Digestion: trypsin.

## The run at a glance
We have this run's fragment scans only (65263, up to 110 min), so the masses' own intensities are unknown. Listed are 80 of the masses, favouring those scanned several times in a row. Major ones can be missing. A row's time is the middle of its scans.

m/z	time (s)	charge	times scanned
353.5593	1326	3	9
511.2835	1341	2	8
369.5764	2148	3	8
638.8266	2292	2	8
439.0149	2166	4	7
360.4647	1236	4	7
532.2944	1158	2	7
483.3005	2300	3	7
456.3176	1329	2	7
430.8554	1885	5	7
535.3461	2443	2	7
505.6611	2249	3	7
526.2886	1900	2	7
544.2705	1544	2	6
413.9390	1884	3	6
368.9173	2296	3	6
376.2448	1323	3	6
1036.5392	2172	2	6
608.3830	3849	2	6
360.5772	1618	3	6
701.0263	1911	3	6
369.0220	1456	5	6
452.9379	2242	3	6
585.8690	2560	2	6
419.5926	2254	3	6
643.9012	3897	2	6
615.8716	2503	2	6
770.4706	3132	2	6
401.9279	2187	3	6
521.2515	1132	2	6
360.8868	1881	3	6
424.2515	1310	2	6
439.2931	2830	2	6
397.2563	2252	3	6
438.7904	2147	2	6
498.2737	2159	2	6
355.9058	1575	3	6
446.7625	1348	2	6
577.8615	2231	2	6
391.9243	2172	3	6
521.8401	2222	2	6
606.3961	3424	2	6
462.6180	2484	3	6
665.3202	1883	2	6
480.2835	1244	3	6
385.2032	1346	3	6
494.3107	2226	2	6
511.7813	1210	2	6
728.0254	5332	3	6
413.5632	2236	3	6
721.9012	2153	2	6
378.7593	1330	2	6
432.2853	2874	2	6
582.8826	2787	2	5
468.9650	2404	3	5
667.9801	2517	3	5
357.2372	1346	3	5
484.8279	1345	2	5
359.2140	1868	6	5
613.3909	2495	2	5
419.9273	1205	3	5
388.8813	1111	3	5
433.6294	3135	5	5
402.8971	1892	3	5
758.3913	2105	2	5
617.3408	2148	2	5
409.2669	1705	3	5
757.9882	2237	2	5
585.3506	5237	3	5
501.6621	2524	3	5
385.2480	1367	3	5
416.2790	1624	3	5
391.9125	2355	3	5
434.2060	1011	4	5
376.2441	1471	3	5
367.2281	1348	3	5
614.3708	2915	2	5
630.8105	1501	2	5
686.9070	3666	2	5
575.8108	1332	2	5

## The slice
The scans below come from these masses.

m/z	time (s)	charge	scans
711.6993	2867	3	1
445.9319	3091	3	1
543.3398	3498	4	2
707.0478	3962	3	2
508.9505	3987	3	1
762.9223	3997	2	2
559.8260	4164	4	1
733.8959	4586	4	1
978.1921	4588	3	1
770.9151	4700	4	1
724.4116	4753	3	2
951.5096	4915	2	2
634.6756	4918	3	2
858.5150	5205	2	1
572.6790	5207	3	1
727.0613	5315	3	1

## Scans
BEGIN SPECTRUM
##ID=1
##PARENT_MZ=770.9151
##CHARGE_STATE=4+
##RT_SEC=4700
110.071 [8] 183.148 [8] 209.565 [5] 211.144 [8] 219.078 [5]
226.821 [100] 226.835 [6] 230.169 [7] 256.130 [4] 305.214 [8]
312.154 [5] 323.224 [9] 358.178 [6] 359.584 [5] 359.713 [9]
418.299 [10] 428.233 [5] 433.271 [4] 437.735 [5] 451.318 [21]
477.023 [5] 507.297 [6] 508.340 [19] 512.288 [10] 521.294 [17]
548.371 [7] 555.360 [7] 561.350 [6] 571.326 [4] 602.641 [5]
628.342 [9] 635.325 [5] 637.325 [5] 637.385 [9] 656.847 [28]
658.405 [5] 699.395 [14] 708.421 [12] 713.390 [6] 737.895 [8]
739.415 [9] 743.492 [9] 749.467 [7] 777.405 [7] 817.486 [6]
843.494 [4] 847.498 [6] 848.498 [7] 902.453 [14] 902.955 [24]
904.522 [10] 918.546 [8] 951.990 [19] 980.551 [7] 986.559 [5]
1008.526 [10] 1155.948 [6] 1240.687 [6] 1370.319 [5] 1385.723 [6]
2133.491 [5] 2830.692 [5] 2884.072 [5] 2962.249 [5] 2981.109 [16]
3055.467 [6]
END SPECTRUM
Top hit: (+304.21)-LHYVYPYPHVDDVIPLM(+15.99)AEGK(+304.21) [very strong, 99%]
Peaks accounted for: immonium H = 110.071, intact tag = 305.214, internal-PYP = 358.178, b3^2 = 359.713, b1 = 418.299, y5^2 = 428.233, y1 = 451.318, y2 = 508.340, b2 = 555.360, y3 = 637.385, y4 = 708.421, b9^2 = 737.895, b4 = 817.486, b12^2 = 902.453, b12^2 iso1 = 902.955, b13^2 = 951.990, b5 = 980.551, b14^2 = 1008.526, b7 = 1240.687

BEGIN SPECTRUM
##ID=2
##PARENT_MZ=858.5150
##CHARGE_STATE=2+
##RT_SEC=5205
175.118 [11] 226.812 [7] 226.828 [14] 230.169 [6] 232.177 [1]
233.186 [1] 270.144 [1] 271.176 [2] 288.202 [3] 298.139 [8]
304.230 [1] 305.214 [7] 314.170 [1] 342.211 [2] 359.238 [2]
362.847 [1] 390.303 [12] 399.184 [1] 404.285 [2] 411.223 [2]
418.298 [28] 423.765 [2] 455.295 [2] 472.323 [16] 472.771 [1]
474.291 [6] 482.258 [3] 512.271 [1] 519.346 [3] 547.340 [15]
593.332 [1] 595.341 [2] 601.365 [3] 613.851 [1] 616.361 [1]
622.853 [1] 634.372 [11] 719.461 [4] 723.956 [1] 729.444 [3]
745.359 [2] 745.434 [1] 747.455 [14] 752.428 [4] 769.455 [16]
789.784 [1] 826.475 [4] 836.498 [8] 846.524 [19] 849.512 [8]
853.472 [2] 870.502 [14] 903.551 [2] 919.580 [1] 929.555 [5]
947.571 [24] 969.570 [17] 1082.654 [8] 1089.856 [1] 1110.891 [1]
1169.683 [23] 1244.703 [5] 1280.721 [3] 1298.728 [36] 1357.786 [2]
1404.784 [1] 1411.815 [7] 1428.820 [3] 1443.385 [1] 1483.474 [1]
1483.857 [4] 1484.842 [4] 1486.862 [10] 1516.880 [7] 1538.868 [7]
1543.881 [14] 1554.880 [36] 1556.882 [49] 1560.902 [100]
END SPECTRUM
Top hit: (+304.21)-IESLVTPAELALR [very strong, 99%]
Peaks accounted for: y1 = 175.118, internal-TPA = 270.144, y2-NH3 = 271.176, y2 = 288.202, internal-PAE = 298.139, intact tag = 305.214, internal-AEL = 314.170, y3-NH3 = 342.211, y3 = 359.238, a1 = 390.303, internal-TPAE = 399.184, internal-PAEL = 411.223, b1 = 418.298, y4-NH3 = 455.295, y4 = 472.323, internal-PAELA = 482.258, a2 = 519.346, b2 = 547.340, internal-PAELAL = 595.341, y5 = 601.365, b3-H2O = 616.361, b3 = 634.372, a4 = 719.461, b4-H2O = 729.444, b4 = 747.455, y7-NH3 = 752.428, y7 = 769.455, b5 = 846.524, precursor-H2O^2 = 849.512, y8-NH3 = 853.472, y8 = 870.502, a6 = 919.580, b6-H2O = 929.555, b6 = 947.571, y9 = 969.570, y10 = 1082.654, y11 = 1169.683, b9 = 1244.703, y12-H2O = 1280.721, y12 = 1298.728, b10 = 1357.786, b11 = 1428.820

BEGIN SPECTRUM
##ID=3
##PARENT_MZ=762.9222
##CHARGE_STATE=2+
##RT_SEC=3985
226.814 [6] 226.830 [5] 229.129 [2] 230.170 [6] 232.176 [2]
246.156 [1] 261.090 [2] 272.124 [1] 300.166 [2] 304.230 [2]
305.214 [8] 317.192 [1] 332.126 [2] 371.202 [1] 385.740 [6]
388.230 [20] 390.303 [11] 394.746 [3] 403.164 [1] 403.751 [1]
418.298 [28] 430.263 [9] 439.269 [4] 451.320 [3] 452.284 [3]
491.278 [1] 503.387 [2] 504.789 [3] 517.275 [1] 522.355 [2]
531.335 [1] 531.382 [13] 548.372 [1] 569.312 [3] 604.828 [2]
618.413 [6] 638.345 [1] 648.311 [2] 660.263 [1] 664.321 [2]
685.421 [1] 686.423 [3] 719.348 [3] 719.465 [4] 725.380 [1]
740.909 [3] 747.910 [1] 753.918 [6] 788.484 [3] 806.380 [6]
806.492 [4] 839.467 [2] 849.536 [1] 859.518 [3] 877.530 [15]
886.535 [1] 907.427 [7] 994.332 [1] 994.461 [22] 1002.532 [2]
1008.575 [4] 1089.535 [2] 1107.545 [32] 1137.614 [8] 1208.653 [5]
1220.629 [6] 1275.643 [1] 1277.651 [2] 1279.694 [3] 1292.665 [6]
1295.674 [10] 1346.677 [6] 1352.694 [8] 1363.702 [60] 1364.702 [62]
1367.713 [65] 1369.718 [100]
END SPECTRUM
Top hit: (+304.21)-LLSTSAMEAAAR [very strong, 99%]
Peaks accounted for: y2-NH3 = 229.129, y2 = 246.156, internal-EAA = 272.124, y3-NH3 = 300.166, intact tag = 305.214, y3 = 317.192, internal-AME = 332.126, y4-NH3 = 371.202, y4 = 388.230, a1 = 390.303, internal-AMEA = 403.164, b1 = 418.298, a2 = 503.387, y5 = 517.275, b2 = 531.382, b3 = 618.413, y6 = 648.311, y7 = 719.348, b4 = 719.465, precursor-H2O^2 = 753.918, b5-H2O = 788.484, y8 = 806.380, b5 = 806.492, a6 = 849.536, b6-H2O = 859.518, b6 = 877.530, y9 = 907.427, y10 = 994.461, b7 = 1008.575, y11-H2O = 1089.535, y11 = 1107.545, b8 = 1137.614, b9 = 1208.653, b10 = 1279.694

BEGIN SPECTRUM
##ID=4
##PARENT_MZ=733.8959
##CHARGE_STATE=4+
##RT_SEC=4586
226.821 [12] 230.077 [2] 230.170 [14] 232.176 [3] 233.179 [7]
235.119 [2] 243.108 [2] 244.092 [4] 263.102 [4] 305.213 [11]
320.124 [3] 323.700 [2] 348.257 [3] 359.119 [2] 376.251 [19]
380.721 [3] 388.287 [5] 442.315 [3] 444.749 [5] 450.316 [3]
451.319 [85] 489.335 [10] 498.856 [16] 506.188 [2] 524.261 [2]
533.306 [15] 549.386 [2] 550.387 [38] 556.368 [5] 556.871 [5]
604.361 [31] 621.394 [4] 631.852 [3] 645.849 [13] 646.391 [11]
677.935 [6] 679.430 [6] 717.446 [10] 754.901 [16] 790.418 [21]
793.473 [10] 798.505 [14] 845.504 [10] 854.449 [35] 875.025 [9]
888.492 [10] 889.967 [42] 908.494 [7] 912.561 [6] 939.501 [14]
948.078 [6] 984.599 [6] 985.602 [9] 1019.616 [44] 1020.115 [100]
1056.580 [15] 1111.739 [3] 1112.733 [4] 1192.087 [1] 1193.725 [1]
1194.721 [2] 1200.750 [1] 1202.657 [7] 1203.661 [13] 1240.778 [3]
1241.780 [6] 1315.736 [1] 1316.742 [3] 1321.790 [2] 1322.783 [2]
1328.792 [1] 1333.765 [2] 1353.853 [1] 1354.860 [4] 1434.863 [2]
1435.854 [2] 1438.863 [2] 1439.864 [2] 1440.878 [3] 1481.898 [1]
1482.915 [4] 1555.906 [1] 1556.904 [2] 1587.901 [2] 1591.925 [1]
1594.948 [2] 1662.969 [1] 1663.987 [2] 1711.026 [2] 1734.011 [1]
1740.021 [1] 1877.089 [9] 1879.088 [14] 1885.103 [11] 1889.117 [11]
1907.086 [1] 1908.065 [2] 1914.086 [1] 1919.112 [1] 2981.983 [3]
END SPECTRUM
Top hit: (+304.21)-PMINQPAPHFAAQAVFDGGEVK(+304.21) [very strong, 99%]
Peaks accounted for: internal-DGG = 230.077, internal-GGE = 244.092, intact tag = 305.213, internal-FDG = 320.124, internal-DGGE = 359.119, y1 = 451.319, internal-PHFAA = 524.261, b2 = 533.306, y2 = 550.387, b9^2 = 645.849, b3 = 646.391, y3 = 679.430, b11^2 = 754.901, b12^2 = 790.418, y5 = 793.473, b13^2 = 854.449, b5 = 888.492, b14^2 = 889.967, y6 = 908.494, b15^2 = 939.501, b7 = 1056.580, b20^2 = 1192.087
Likely interfering peptide: (+304.21)-AIDIQLEDLK(+304.21)K(+304.21) (3+, m/z 733.46): b2 = 489.335, b3 = 604.361, b4 = 717.446, b5 = 845.504, b8 = 1202.657, y5 = 1240.778, b9 = 1315.736, y6 = 1353.853

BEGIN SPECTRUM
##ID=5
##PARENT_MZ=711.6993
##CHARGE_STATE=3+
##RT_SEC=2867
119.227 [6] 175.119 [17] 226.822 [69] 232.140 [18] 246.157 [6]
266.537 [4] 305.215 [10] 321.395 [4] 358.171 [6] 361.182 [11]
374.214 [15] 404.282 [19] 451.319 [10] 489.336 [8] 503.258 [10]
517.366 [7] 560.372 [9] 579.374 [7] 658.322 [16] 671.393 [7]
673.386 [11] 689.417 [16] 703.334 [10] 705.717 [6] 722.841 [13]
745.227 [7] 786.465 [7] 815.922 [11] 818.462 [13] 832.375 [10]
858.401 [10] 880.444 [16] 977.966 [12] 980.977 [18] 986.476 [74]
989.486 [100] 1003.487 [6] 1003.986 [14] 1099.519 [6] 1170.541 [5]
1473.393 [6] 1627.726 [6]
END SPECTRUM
Top hit: (+304.21)-LAAEEQAQREAEEQAR [very strong, 99%]
Peaks accounted for: y1 = 175.119, y2 = 246.157, intact tag = 305.215, y3 = 374.214, b2 = 489.336, y4 = 503.258, b3 = 560.372, y11^2 = 658.322, b4 = 689.417, y6 = 703.334, y12^2 = 722.841, b12^2 = 815.922, b5 = 818.462, y7 = 832.375, y15^2 = 858.401, b13^2 = 880.444, y9-NH3 = 1099.519, y10-NH3 = 1170.541, y14-NH3 = 1627.726

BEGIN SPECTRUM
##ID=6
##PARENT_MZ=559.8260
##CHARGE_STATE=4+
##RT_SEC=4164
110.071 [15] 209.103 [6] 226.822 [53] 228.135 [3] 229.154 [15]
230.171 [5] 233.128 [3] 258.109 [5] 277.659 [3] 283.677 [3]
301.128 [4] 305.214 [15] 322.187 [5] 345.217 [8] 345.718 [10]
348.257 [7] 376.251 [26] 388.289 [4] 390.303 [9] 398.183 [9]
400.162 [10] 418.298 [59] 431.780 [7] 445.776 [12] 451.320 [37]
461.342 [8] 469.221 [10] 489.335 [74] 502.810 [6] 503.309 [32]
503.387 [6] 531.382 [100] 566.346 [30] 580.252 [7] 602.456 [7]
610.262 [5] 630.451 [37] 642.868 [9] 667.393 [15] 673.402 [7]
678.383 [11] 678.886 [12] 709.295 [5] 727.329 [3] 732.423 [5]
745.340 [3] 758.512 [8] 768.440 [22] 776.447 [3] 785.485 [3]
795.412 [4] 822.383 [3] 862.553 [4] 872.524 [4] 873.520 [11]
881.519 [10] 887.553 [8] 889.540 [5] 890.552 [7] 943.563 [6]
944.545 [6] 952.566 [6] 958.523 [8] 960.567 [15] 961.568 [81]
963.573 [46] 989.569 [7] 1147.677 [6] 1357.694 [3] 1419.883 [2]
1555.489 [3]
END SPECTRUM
Top hit: (+304.21)-LLVQEPYHAITTDK(+304.21) [very strong, 99%]
Peaks accounted for: immonium H = 110.071, y2^2 = 283.677, intact tag = 305.214, internal-HAI = 322.187, a1 = 390.303, internal-PYH = 398.183, b1 = 418.298, y1 = 451.320, internal-PYHA = 469.221, a2 = 503.387, b2 = 531.382, y2 = 566.346, a3 = 602.456, b3 = 630.451, b8^2 = 642.868, y3 = 667.393, b9^2 = 678.383, b9^2 iso1 = 678.886, b4 = 758.512, y4 = 768.440, b11-H2O^2 = 776.447, y11-NH3^2 = 795.412, y5 = 881.519, b5 = 887.553, y6 = 952.566, b7 = 1147.677

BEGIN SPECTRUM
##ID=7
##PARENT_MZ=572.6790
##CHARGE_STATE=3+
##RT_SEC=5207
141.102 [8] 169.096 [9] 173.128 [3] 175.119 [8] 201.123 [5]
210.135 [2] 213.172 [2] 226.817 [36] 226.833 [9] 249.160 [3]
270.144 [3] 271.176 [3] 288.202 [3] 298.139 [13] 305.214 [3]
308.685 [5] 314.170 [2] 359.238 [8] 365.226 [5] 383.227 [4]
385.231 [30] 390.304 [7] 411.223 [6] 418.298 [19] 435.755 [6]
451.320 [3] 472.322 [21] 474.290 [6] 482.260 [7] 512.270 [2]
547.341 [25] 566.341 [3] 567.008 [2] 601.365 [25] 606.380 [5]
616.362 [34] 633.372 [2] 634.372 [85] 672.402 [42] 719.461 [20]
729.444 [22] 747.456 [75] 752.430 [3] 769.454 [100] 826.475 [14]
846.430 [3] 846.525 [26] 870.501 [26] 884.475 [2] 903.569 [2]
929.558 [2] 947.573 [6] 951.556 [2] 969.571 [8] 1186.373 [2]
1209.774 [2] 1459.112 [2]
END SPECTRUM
The same neutral mass as scan 2, at another charge and at about the same time. The peaks in common include scan 2's y1, y2, y3, y4, y5, y7, y8 and y9.
Top hit: (+304.21)-IESLVTPAELALR [very strong, 99%]
Peaks accounted for: internal-PA-CO = 141.102, internal-PA = 169.096, internal-SL-CO = 173.128, y1 = 175.119, internal-SL = 201.123, internal-TPA = 270.144, y2-NH3 = 271.176, y2 = 288.202, internal-PAE = 298.139, intact tag = 305.214, internal-AEL = 314.170, y3 = 359.238, y7^2 = 385.231, a1 = 390.304, internal-PAEL = 411.223, b1 = 418.298, y8^2 = 435.755, y4 = 472.322, internal-PAELA = 482.260, b2 = 547.341, precursor-NH3^3 = 567.008, y5 = 601.365, a3 = 606.380, b3-H2O = 616.362, b3 = 634.372, y6 = 672.402, a4 = 719.461, b4-H2O = 729.444, b4 = 747.456, y7-NH3 = 752.430, y7 = 769.454, b5 = 846.525, y8 = 870.501, b6-H2O = 929.558, b6 = 947.573, y9-H2O = 951.556, y9 = 969.571

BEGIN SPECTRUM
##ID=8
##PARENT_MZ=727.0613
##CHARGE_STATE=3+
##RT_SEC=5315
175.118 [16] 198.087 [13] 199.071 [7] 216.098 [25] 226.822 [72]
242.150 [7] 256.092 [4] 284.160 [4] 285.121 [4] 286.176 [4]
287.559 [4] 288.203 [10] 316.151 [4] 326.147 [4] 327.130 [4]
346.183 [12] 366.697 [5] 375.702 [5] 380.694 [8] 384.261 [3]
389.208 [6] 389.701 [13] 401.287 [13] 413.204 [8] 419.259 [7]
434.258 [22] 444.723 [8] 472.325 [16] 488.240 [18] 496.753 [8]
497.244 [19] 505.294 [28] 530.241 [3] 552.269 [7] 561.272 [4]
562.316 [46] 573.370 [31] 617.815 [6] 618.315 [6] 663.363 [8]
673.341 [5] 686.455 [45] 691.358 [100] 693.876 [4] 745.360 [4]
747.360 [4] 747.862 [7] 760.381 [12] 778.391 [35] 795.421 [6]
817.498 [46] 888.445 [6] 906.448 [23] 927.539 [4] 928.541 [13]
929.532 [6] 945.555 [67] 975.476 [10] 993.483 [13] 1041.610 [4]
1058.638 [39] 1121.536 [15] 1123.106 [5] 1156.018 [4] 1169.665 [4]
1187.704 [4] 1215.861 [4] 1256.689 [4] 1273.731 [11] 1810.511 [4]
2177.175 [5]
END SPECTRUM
Top hit: (+304.21)-EAGESQSQLQMLTALLR [very strong, 99%]
Peaks accounted for: y1 = 175.118, internal-SQ-H2O = 198.087, internal-SQ = 216.098, internal-QL = 242.150, internal-LTA = 286.176, y2 = 288.203, internal-MLT = 346.183, y3-NH3 = 384.261, y3 = 401.287, b1 = 434.258, y4 = 472.325, b2 = 505.294, b3 = 562.316, y5 = 573.370, a4 = 663.363, b4-H2O = 673.341, y6 = 686.455, b4 = 691.358, b5-H2O = 760.381, b5 = 778.391, y7 = 817.498, b6-H2O = 888.445, b6 = 906.448, y8-H2O = 927.539, y8 = 945.555, b7-H2O = 975.476, b7 = 993.483, y9-NH3 = 1041.610, y9 = 1058.638, b8 = 1121.536, y10-NH3 = 1169.665, y11 = 1273.731

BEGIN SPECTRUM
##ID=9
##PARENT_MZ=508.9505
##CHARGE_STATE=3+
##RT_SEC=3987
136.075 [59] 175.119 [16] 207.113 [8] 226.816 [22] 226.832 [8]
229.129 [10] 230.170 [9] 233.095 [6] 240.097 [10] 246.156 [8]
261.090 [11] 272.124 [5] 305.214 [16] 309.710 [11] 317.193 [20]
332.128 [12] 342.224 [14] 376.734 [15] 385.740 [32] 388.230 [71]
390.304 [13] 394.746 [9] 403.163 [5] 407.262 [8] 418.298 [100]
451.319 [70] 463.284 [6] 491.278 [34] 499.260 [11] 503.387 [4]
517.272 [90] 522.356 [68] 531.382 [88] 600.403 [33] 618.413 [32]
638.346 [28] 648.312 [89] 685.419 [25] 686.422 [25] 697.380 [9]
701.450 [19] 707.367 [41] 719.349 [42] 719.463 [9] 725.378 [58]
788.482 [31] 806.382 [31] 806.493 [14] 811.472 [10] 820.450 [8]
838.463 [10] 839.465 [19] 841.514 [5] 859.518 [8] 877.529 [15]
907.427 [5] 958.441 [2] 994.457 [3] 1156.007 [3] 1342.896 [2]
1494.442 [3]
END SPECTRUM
Same neutral mass as scan 3, in a different charge state and at about the same time. Recurring here: scan 3's y3, y4, y5, y6, y7, y8, y9 and y10.
Top hit: (+304.21)-LLSTSAMEAAAR [very strong, 99%]
Peaks accounted for: y1 = 175.119, y2-NH3 = 229.129, internal-ME-CO = 233.095, y2 = 246.156, internal-ME = 261.090, internal-EAA = 272.124, intact tag = 305.214, y3 = 317.193, internal-AME = 332.128, y4 = 388.230, a1 = 390.304, internal-AMEA = 403.163, b1 = 418.298, y5-H2O = 499.260, a2 = 503.387, y5 = 517.272, b2 = 531.382, b3-H2O = 600.403, b3 = 618.413, y6 = 648.312, b4-H2O = 701.450, y7 = 719.349, b4 = 719.463, b5-H2O = 788.482, y8 = 806.382, b5 = 806.493, b6-H2O = 859.518, b6 = 877.529, y9 = 907.427, y10 = 994.457
Likely interfering peptide: (+304.21)-GEFSIYAK(+304.21) (3+, m/z 508.30): y1 = 451.319, b2 = 491.278, y2 = 522.356, b3 = 638.346, y3 = 685.419, b4 = 725.378, b5 = 838.463

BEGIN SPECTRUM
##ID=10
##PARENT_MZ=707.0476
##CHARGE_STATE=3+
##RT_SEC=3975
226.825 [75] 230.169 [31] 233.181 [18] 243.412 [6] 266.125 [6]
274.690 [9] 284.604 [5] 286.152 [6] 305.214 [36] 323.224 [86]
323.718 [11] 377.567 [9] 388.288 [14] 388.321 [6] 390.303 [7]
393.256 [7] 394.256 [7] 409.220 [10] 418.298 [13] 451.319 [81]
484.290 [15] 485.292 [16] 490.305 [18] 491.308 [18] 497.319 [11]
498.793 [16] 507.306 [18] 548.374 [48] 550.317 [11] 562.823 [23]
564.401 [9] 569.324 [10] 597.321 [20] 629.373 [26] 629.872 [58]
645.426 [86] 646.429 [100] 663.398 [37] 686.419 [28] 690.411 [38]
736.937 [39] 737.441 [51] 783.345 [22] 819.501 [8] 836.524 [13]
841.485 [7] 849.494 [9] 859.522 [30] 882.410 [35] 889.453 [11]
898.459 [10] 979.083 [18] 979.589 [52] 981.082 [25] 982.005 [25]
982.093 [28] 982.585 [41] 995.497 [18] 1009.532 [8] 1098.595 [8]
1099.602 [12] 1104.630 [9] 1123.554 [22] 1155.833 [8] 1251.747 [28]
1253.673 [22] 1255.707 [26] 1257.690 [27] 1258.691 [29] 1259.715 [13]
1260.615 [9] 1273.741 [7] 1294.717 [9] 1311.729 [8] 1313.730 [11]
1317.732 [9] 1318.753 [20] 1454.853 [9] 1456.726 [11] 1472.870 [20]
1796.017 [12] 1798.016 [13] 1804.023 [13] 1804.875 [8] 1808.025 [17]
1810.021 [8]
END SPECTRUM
Top hit: (+304.21)-SGTLPVHQIVGMGEAYR [strong, 90%]
Peaks accounted for: intact tag = 305.214, y3 = 409.220, b7^2 = 498.793, b3 = 550.317, b8^2 = 562.823, b4 = 663.398, y7 = 783.345, b6 = 859.522, y8 = 882.410, y9 = 995.497, y10 = 1123.554, y11 = 1260.615, y13 = 1456.726

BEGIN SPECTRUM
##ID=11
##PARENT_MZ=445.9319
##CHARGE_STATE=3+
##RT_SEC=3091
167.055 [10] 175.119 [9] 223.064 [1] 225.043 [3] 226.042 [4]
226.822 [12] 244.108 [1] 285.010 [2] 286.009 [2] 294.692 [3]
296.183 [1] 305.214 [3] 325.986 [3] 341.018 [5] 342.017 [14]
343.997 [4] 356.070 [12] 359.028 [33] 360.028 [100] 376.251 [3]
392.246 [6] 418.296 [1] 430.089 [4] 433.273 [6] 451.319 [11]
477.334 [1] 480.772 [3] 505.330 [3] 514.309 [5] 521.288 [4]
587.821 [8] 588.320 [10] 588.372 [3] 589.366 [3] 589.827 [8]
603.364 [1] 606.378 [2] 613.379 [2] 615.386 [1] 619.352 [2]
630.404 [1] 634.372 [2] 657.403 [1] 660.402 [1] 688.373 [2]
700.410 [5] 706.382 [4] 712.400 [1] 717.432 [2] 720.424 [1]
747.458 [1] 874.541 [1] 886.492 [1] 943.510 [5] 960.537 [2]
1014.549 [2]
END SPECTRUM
Top hit: (+304.21)-AGWSVSIRR [very strong, 99%]
Peaks accounted for: y1 = 175.119, intact tag = 305.214, b1 = 376.251, b2 = 433.273, y8^2 = 480.772, y4-NH3 = 514.309, y5-NH3 = 613.379, b3 = 619.352, y5 = 630.404, b4-H2O = 688.373, y6-NH3 = 700.410, b4 = 706.382, y6 = 717.432, y7-NH3 = 886.492, y8-NH3 = 943.510, y8 = 960.537

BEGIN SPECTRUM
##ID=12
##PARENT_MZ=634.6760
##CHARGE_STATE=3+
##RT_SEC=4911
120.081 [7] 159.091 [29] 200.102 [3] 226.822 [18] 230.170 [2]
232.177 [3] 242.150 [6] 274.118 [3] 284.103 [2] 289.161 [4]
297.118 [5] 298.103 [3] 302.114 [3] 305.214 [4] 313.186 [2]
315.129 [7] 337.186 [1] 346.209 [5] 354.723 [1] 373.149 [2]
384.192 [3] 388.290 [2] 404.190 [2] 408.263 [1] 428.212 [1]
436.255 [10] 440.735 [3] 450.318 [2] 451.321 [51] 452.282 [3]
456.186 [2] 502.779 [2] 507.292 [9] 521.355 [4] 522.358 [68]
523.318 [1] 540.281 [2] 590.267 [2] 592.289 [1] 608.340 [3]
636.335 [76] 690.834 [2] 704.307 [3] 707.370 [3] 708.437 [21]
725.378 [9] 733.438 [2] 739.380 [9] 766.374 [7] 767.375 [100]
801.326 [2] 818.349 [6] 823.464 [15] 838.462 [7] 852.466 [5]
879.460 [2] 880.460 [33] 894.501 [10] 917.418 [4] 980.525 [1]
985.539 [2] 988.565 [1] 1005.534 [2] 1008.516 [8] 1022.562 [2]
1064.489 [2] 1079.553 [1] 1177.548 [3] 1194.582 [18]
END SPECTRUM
Top hit: (+304.21)-MAEMIQADWAK(+304.21) [very strong, 99%]
Peaks accounted for: immonium W = 159.091, internal-QA = 200.102, internal-IQ = 242.150, internal-DW-CO = 274.118, internal-DW = 302.114, intact tag = 305.214, internal-IQA = 313.186, internal-QAD = 315.129, y3-NH3^2 = 346.209, y3^2 = 354.723, internal-ADW = 373.149, a1 = 408.263, internal-IQAD = 428.212, b1 = 436.255, y1 = 451.321, y6-H2O^2 = 502.779, b2 = 507.292, y2 = 522.358, a3 = 608.340, b3 = 636.335, y3 = 708.437, y10-NH3^2 = 725.378, a4 = 739.380, b4 = 767.375, y4 = 823.464, a5 = 852.466, b5 = 880.460, y5 = 894.501, a6 = 980.525, y6-NH3 = 1005.534, b6 = 1008.516, y6 = 1022.562, b7 = 1079.553, b8-NH3 = 1177.548, b8 = 1194.582

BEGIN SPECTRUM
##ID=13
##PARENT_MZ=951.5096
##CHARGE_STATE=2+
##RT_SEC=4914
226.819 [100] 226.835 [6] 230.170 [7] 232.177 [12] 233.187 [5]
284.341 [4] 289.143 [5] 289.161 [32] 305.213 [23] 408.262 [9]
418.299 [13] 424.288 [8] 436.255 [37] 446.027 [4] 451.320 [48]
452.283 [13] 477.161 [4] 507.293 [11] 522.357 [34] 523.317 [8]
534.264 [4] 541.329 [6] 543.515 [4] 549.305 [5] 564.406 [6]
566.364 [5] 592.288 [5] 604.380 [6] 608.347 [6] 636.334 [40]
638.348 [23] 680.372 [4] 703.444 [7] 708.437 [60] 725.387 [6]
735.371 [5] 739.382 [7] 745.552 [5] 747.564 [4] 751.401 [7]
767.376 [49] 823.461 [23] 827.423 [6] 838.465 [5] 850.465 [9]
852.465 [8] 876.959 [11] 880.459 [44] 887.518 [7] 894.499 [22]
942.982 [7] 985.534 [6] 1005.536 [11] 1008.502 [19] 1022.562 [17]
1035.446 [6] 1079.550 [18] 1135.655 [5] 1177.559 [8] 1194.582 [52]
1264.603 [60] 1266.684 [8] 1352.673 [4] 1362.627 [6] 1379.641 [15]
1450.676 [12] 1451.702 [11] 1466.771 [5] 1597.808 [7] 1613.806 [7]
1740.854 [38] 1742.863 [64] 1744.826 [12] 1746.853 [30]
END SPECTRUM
Same neutral mass as scan 12, in a different charge state and at about the same time. Recurring here: scan 12's b7, b8, y1, y2, y3, y4, y5 and y6.
Top hit: (+304.21)-MAEMIQADWAK(+304.21) [very strong, 99%]
Peaks accounted for: intact tag = 305.213, a1 = 408.262, b1 = 436.255, y1 = 451.320, b2 = 507.293, y2 = 522.357, b3 = 636.334, y3 = 708.437, a4 = 739.382, b4 = 767.376, y4 = 823.461, a5 = 852.465, b5 = 880.459, y5 = 894.499, y6-NH3 = 1005.536, y6 = 1022.562, b7 = 1079.550, b8-NH3 = 1177.559, b8 = 1194.582, y8 = 1266.684, b10 = 1451.702, y10 = 1466.771

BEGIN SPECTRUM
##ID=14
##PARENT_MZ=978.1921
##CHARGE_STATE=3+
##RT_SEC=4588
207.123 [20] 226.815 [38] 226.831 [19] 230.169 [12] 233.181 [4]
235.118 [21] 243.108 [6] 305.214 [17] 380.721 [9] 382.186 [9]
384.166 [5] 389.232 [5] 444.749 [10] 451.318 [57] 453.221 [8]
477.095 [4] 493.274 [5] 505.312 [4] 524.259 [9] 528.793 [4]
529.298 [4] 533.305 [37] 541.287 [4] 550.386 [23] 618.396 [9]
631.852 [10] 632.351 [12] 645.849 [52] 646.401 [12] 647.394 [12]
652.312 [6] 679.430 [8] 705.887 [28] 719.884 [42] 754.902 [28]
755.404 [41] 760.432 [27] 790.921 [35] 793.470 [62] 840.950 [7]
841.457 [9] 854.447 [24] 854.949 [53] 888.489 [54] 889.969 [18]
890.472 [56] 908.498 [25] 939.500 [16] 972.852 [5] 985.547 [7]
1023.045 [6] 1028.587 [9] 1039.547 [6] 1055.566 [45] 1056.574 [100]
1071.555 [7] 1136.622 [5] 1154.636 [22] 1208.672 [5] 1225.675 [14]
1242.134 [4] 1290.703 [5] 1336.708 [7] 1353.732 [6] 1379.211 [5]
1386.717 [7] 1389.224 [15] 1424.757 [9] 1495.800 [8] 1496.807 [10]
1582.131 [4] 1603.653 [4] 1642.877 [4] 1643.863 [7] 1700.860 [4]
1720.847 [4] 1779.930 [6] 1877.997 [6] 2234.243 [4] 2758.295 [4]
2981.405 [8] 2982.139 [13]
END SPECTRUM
Same neutral mass as scan 4, in a different charge state and at about the same time. Shared peaks include scan 4's b13^2, b14^2, b15^2, y1, y2, y3, y5 and y6.
Top hit: (+304.21)-PMINQPAPHFAAQAVFDGGEVK(+304.21) [very strong, 99%]
Peaks accounted for: internal-PH-CO = 207.123, internal-PH = 235.118, internal-NQ = 243.108, intact tag = 305.214, internal-PHF = 382.186, y1 = 451.318, internal-APHF = 453.221, a2 = 505.312, internal-PHFAA = 524.259, b2 = 533.305, y2 = 550.386, a3 = 618.396, b9^2 = 645.849, y3 = 679.430, b11^2 = 754.902, b11^2 iso1 = 755.404, b4 = 760.432, y5 = 793.470, b13^2 = 854.447, b5 = 888.489, b14^2 = 889.969, y14^2 = 890.472, y6 = 908.498, b15^2 = 939.500, b6 = 985.547, y17^2 = 1023.045, a7 = 1028.587, b7-NH3 = 1039.547, y7 = 1055.566, b7 = 1056.574, y8 = 1154.636, y9 = 1225.675, b9 = 1290.703, y10-NH3 = 1336.708, y10 = 1353.732, y11 = 1424.757, y12 = 1495.800, y12 iso1 = 1496.807, y13 = 1642.877, y14 = 1779.930, b15 = 1877.997

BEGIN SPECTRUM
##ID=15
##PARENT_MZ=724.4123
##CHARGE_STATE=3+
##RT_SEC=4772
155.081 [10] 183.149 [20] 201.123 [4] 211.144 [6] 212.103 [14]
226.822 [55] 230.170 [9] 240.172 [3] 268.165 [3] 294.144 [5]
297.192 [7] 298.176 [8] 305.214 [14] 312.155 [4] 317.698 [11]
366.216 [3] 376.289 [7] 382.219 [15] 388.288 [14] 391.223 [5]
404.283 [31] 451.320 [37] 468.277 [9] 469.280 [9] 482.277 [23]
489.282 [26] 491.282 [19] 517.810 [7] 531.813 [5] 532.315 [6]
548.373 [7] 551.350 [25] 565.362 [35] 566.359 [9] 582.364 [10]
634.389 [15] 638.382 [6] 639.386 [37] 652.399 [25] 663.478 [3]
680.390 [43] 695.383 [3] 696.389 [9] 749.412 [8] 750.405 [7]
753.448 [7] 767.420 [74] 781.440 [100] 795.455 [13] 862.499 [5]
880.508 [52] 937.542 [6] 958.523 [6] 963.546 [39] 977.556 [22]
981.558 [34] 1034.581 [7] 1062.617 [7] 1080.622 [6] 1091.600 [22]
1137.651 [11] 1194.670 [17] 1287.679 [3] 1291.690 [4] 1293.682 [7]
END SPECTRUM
Top hit: (+304.21)-VFTEVTVGGPLSN(+0.98)NK(+304.21) [very strong, 98%]
Peaks accounted for: internal-GP = 155.081, internal-PL-CO = 183.149, internal-VT = 201.123, internal-PL = 211.144, internal-GGP = 212.103, internal-GPL = 268.165, internal-PLS = 298.176, intact tag = 305.214, a1 = 376.289, b1 = 404.283, y1 = 451.320, y6^2 = 489.282, b2 = 551.350, y2 = 565.362, b3-H2O = 634.389, b3 = 652.399, y3 = 680.390, y4-H2O = 749.412, a4 = 753.448, y4 = 767.420, b4 = 781.440, b5-H2O = 862.499, b5 = 880.508, b6-H2O = 963.546, y6 = 977.556, b6 = 981.558, y7 = 1034.581, b7-H2O = 1062.617, b7 = 1080.622, y8 = 1091.600, b8 = 1137.651, b9 = 1194.670

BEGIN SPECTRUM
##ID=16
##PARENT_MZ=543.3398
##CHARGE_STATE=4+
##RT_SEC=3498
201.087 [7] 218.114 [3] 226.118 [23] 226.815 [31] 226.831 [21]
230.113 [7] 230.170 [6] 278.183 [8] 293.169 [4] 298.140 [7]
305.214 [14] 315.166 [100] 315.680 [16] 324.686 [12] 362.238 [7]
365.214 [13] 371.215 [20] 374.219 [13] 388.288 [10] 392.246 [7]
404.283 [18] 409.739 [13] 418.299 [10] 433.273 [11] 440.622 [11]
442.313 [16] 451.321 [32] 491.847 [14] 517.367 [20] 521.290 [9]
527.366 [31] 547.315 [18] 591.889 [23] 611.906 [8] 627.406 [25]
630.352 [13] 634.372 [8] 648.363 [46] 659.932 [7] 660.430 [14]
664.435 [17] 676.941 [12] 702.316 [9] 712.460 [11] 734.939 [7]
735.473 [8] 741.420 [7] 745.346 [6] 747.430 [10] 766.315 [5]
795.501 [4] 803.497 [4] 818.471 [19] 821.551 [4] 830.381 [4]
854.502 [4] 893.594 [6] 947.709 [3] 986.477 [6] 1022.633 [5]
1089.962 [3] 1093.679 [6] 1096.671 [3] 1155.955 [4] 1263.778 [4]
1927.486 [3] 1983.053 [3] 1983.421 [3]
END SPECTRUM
Top hit: (+304.21)-GANTVAVAEAVK(+304.21)K(+304.21) [very strong, 99%]
Peaks accounted for: intact tag = 305.214, internal-NTV = 315.166, b1 = 362.238, b2 = 433.273, y2^2 = 442.313, y1 = 451.321, y3^2 = 491.847, y4^2 = 527.366, b3 = 547.315, y5^2 = 591.889, y6^2 = 627.406, b4-H2O = 630.352, b4 = 648.363, y7^2 = 676.941, y8^2 = 712.460, b5 = 747.430, b6 = 818.471

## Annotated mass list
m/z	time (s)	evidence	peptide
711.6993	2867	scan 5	(+304.21)-LAAEEQAQREAEEQAR
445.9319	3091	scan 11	(+304.21)-AGWSVSIRR
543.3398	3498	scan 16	(+304.21)-GANTVAVAEAVK(+304.21)K(+304.21)
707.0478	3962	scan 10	(+304.21)-SGTLPVHQIVGMGEAYR
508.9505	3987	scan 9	(+304.21)-LLSTSAMEAAAR
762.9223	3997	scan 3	(+304.21)-LLSTSAMEAAAR
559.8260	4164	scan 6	(+304.21)-LLVQEPYHAITTDK(+304.21)
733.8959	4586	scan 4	(+304.21)-PMINQPAPHFAAQAVFDGGEVK(+304.21)
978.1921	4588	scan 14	(+304.21)-PMINQPAPHFAAQAVFDGGEVK(+304.21)
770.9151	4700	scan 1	(+304.21)-LHYVYPYPHVDDVIPLM(+15.99)AEGK(+304.21)
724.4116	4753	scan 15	(+304.21)-VFTEVTVGGPLSN(+0.98)NK(+304.21)
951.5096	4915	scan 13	(+304.21)-MAEMIQADWAK(+304.21)
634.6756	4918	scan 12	(+304.21)-MAEMIQADWAK(+304.21)
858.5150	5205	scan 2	(+304.21)-IESLVTPAELALR
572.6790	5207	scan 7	(+304.21)-IESLVTPAELALR
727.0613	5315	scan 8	(+304.21)-EAGESQSQLQMLTALLR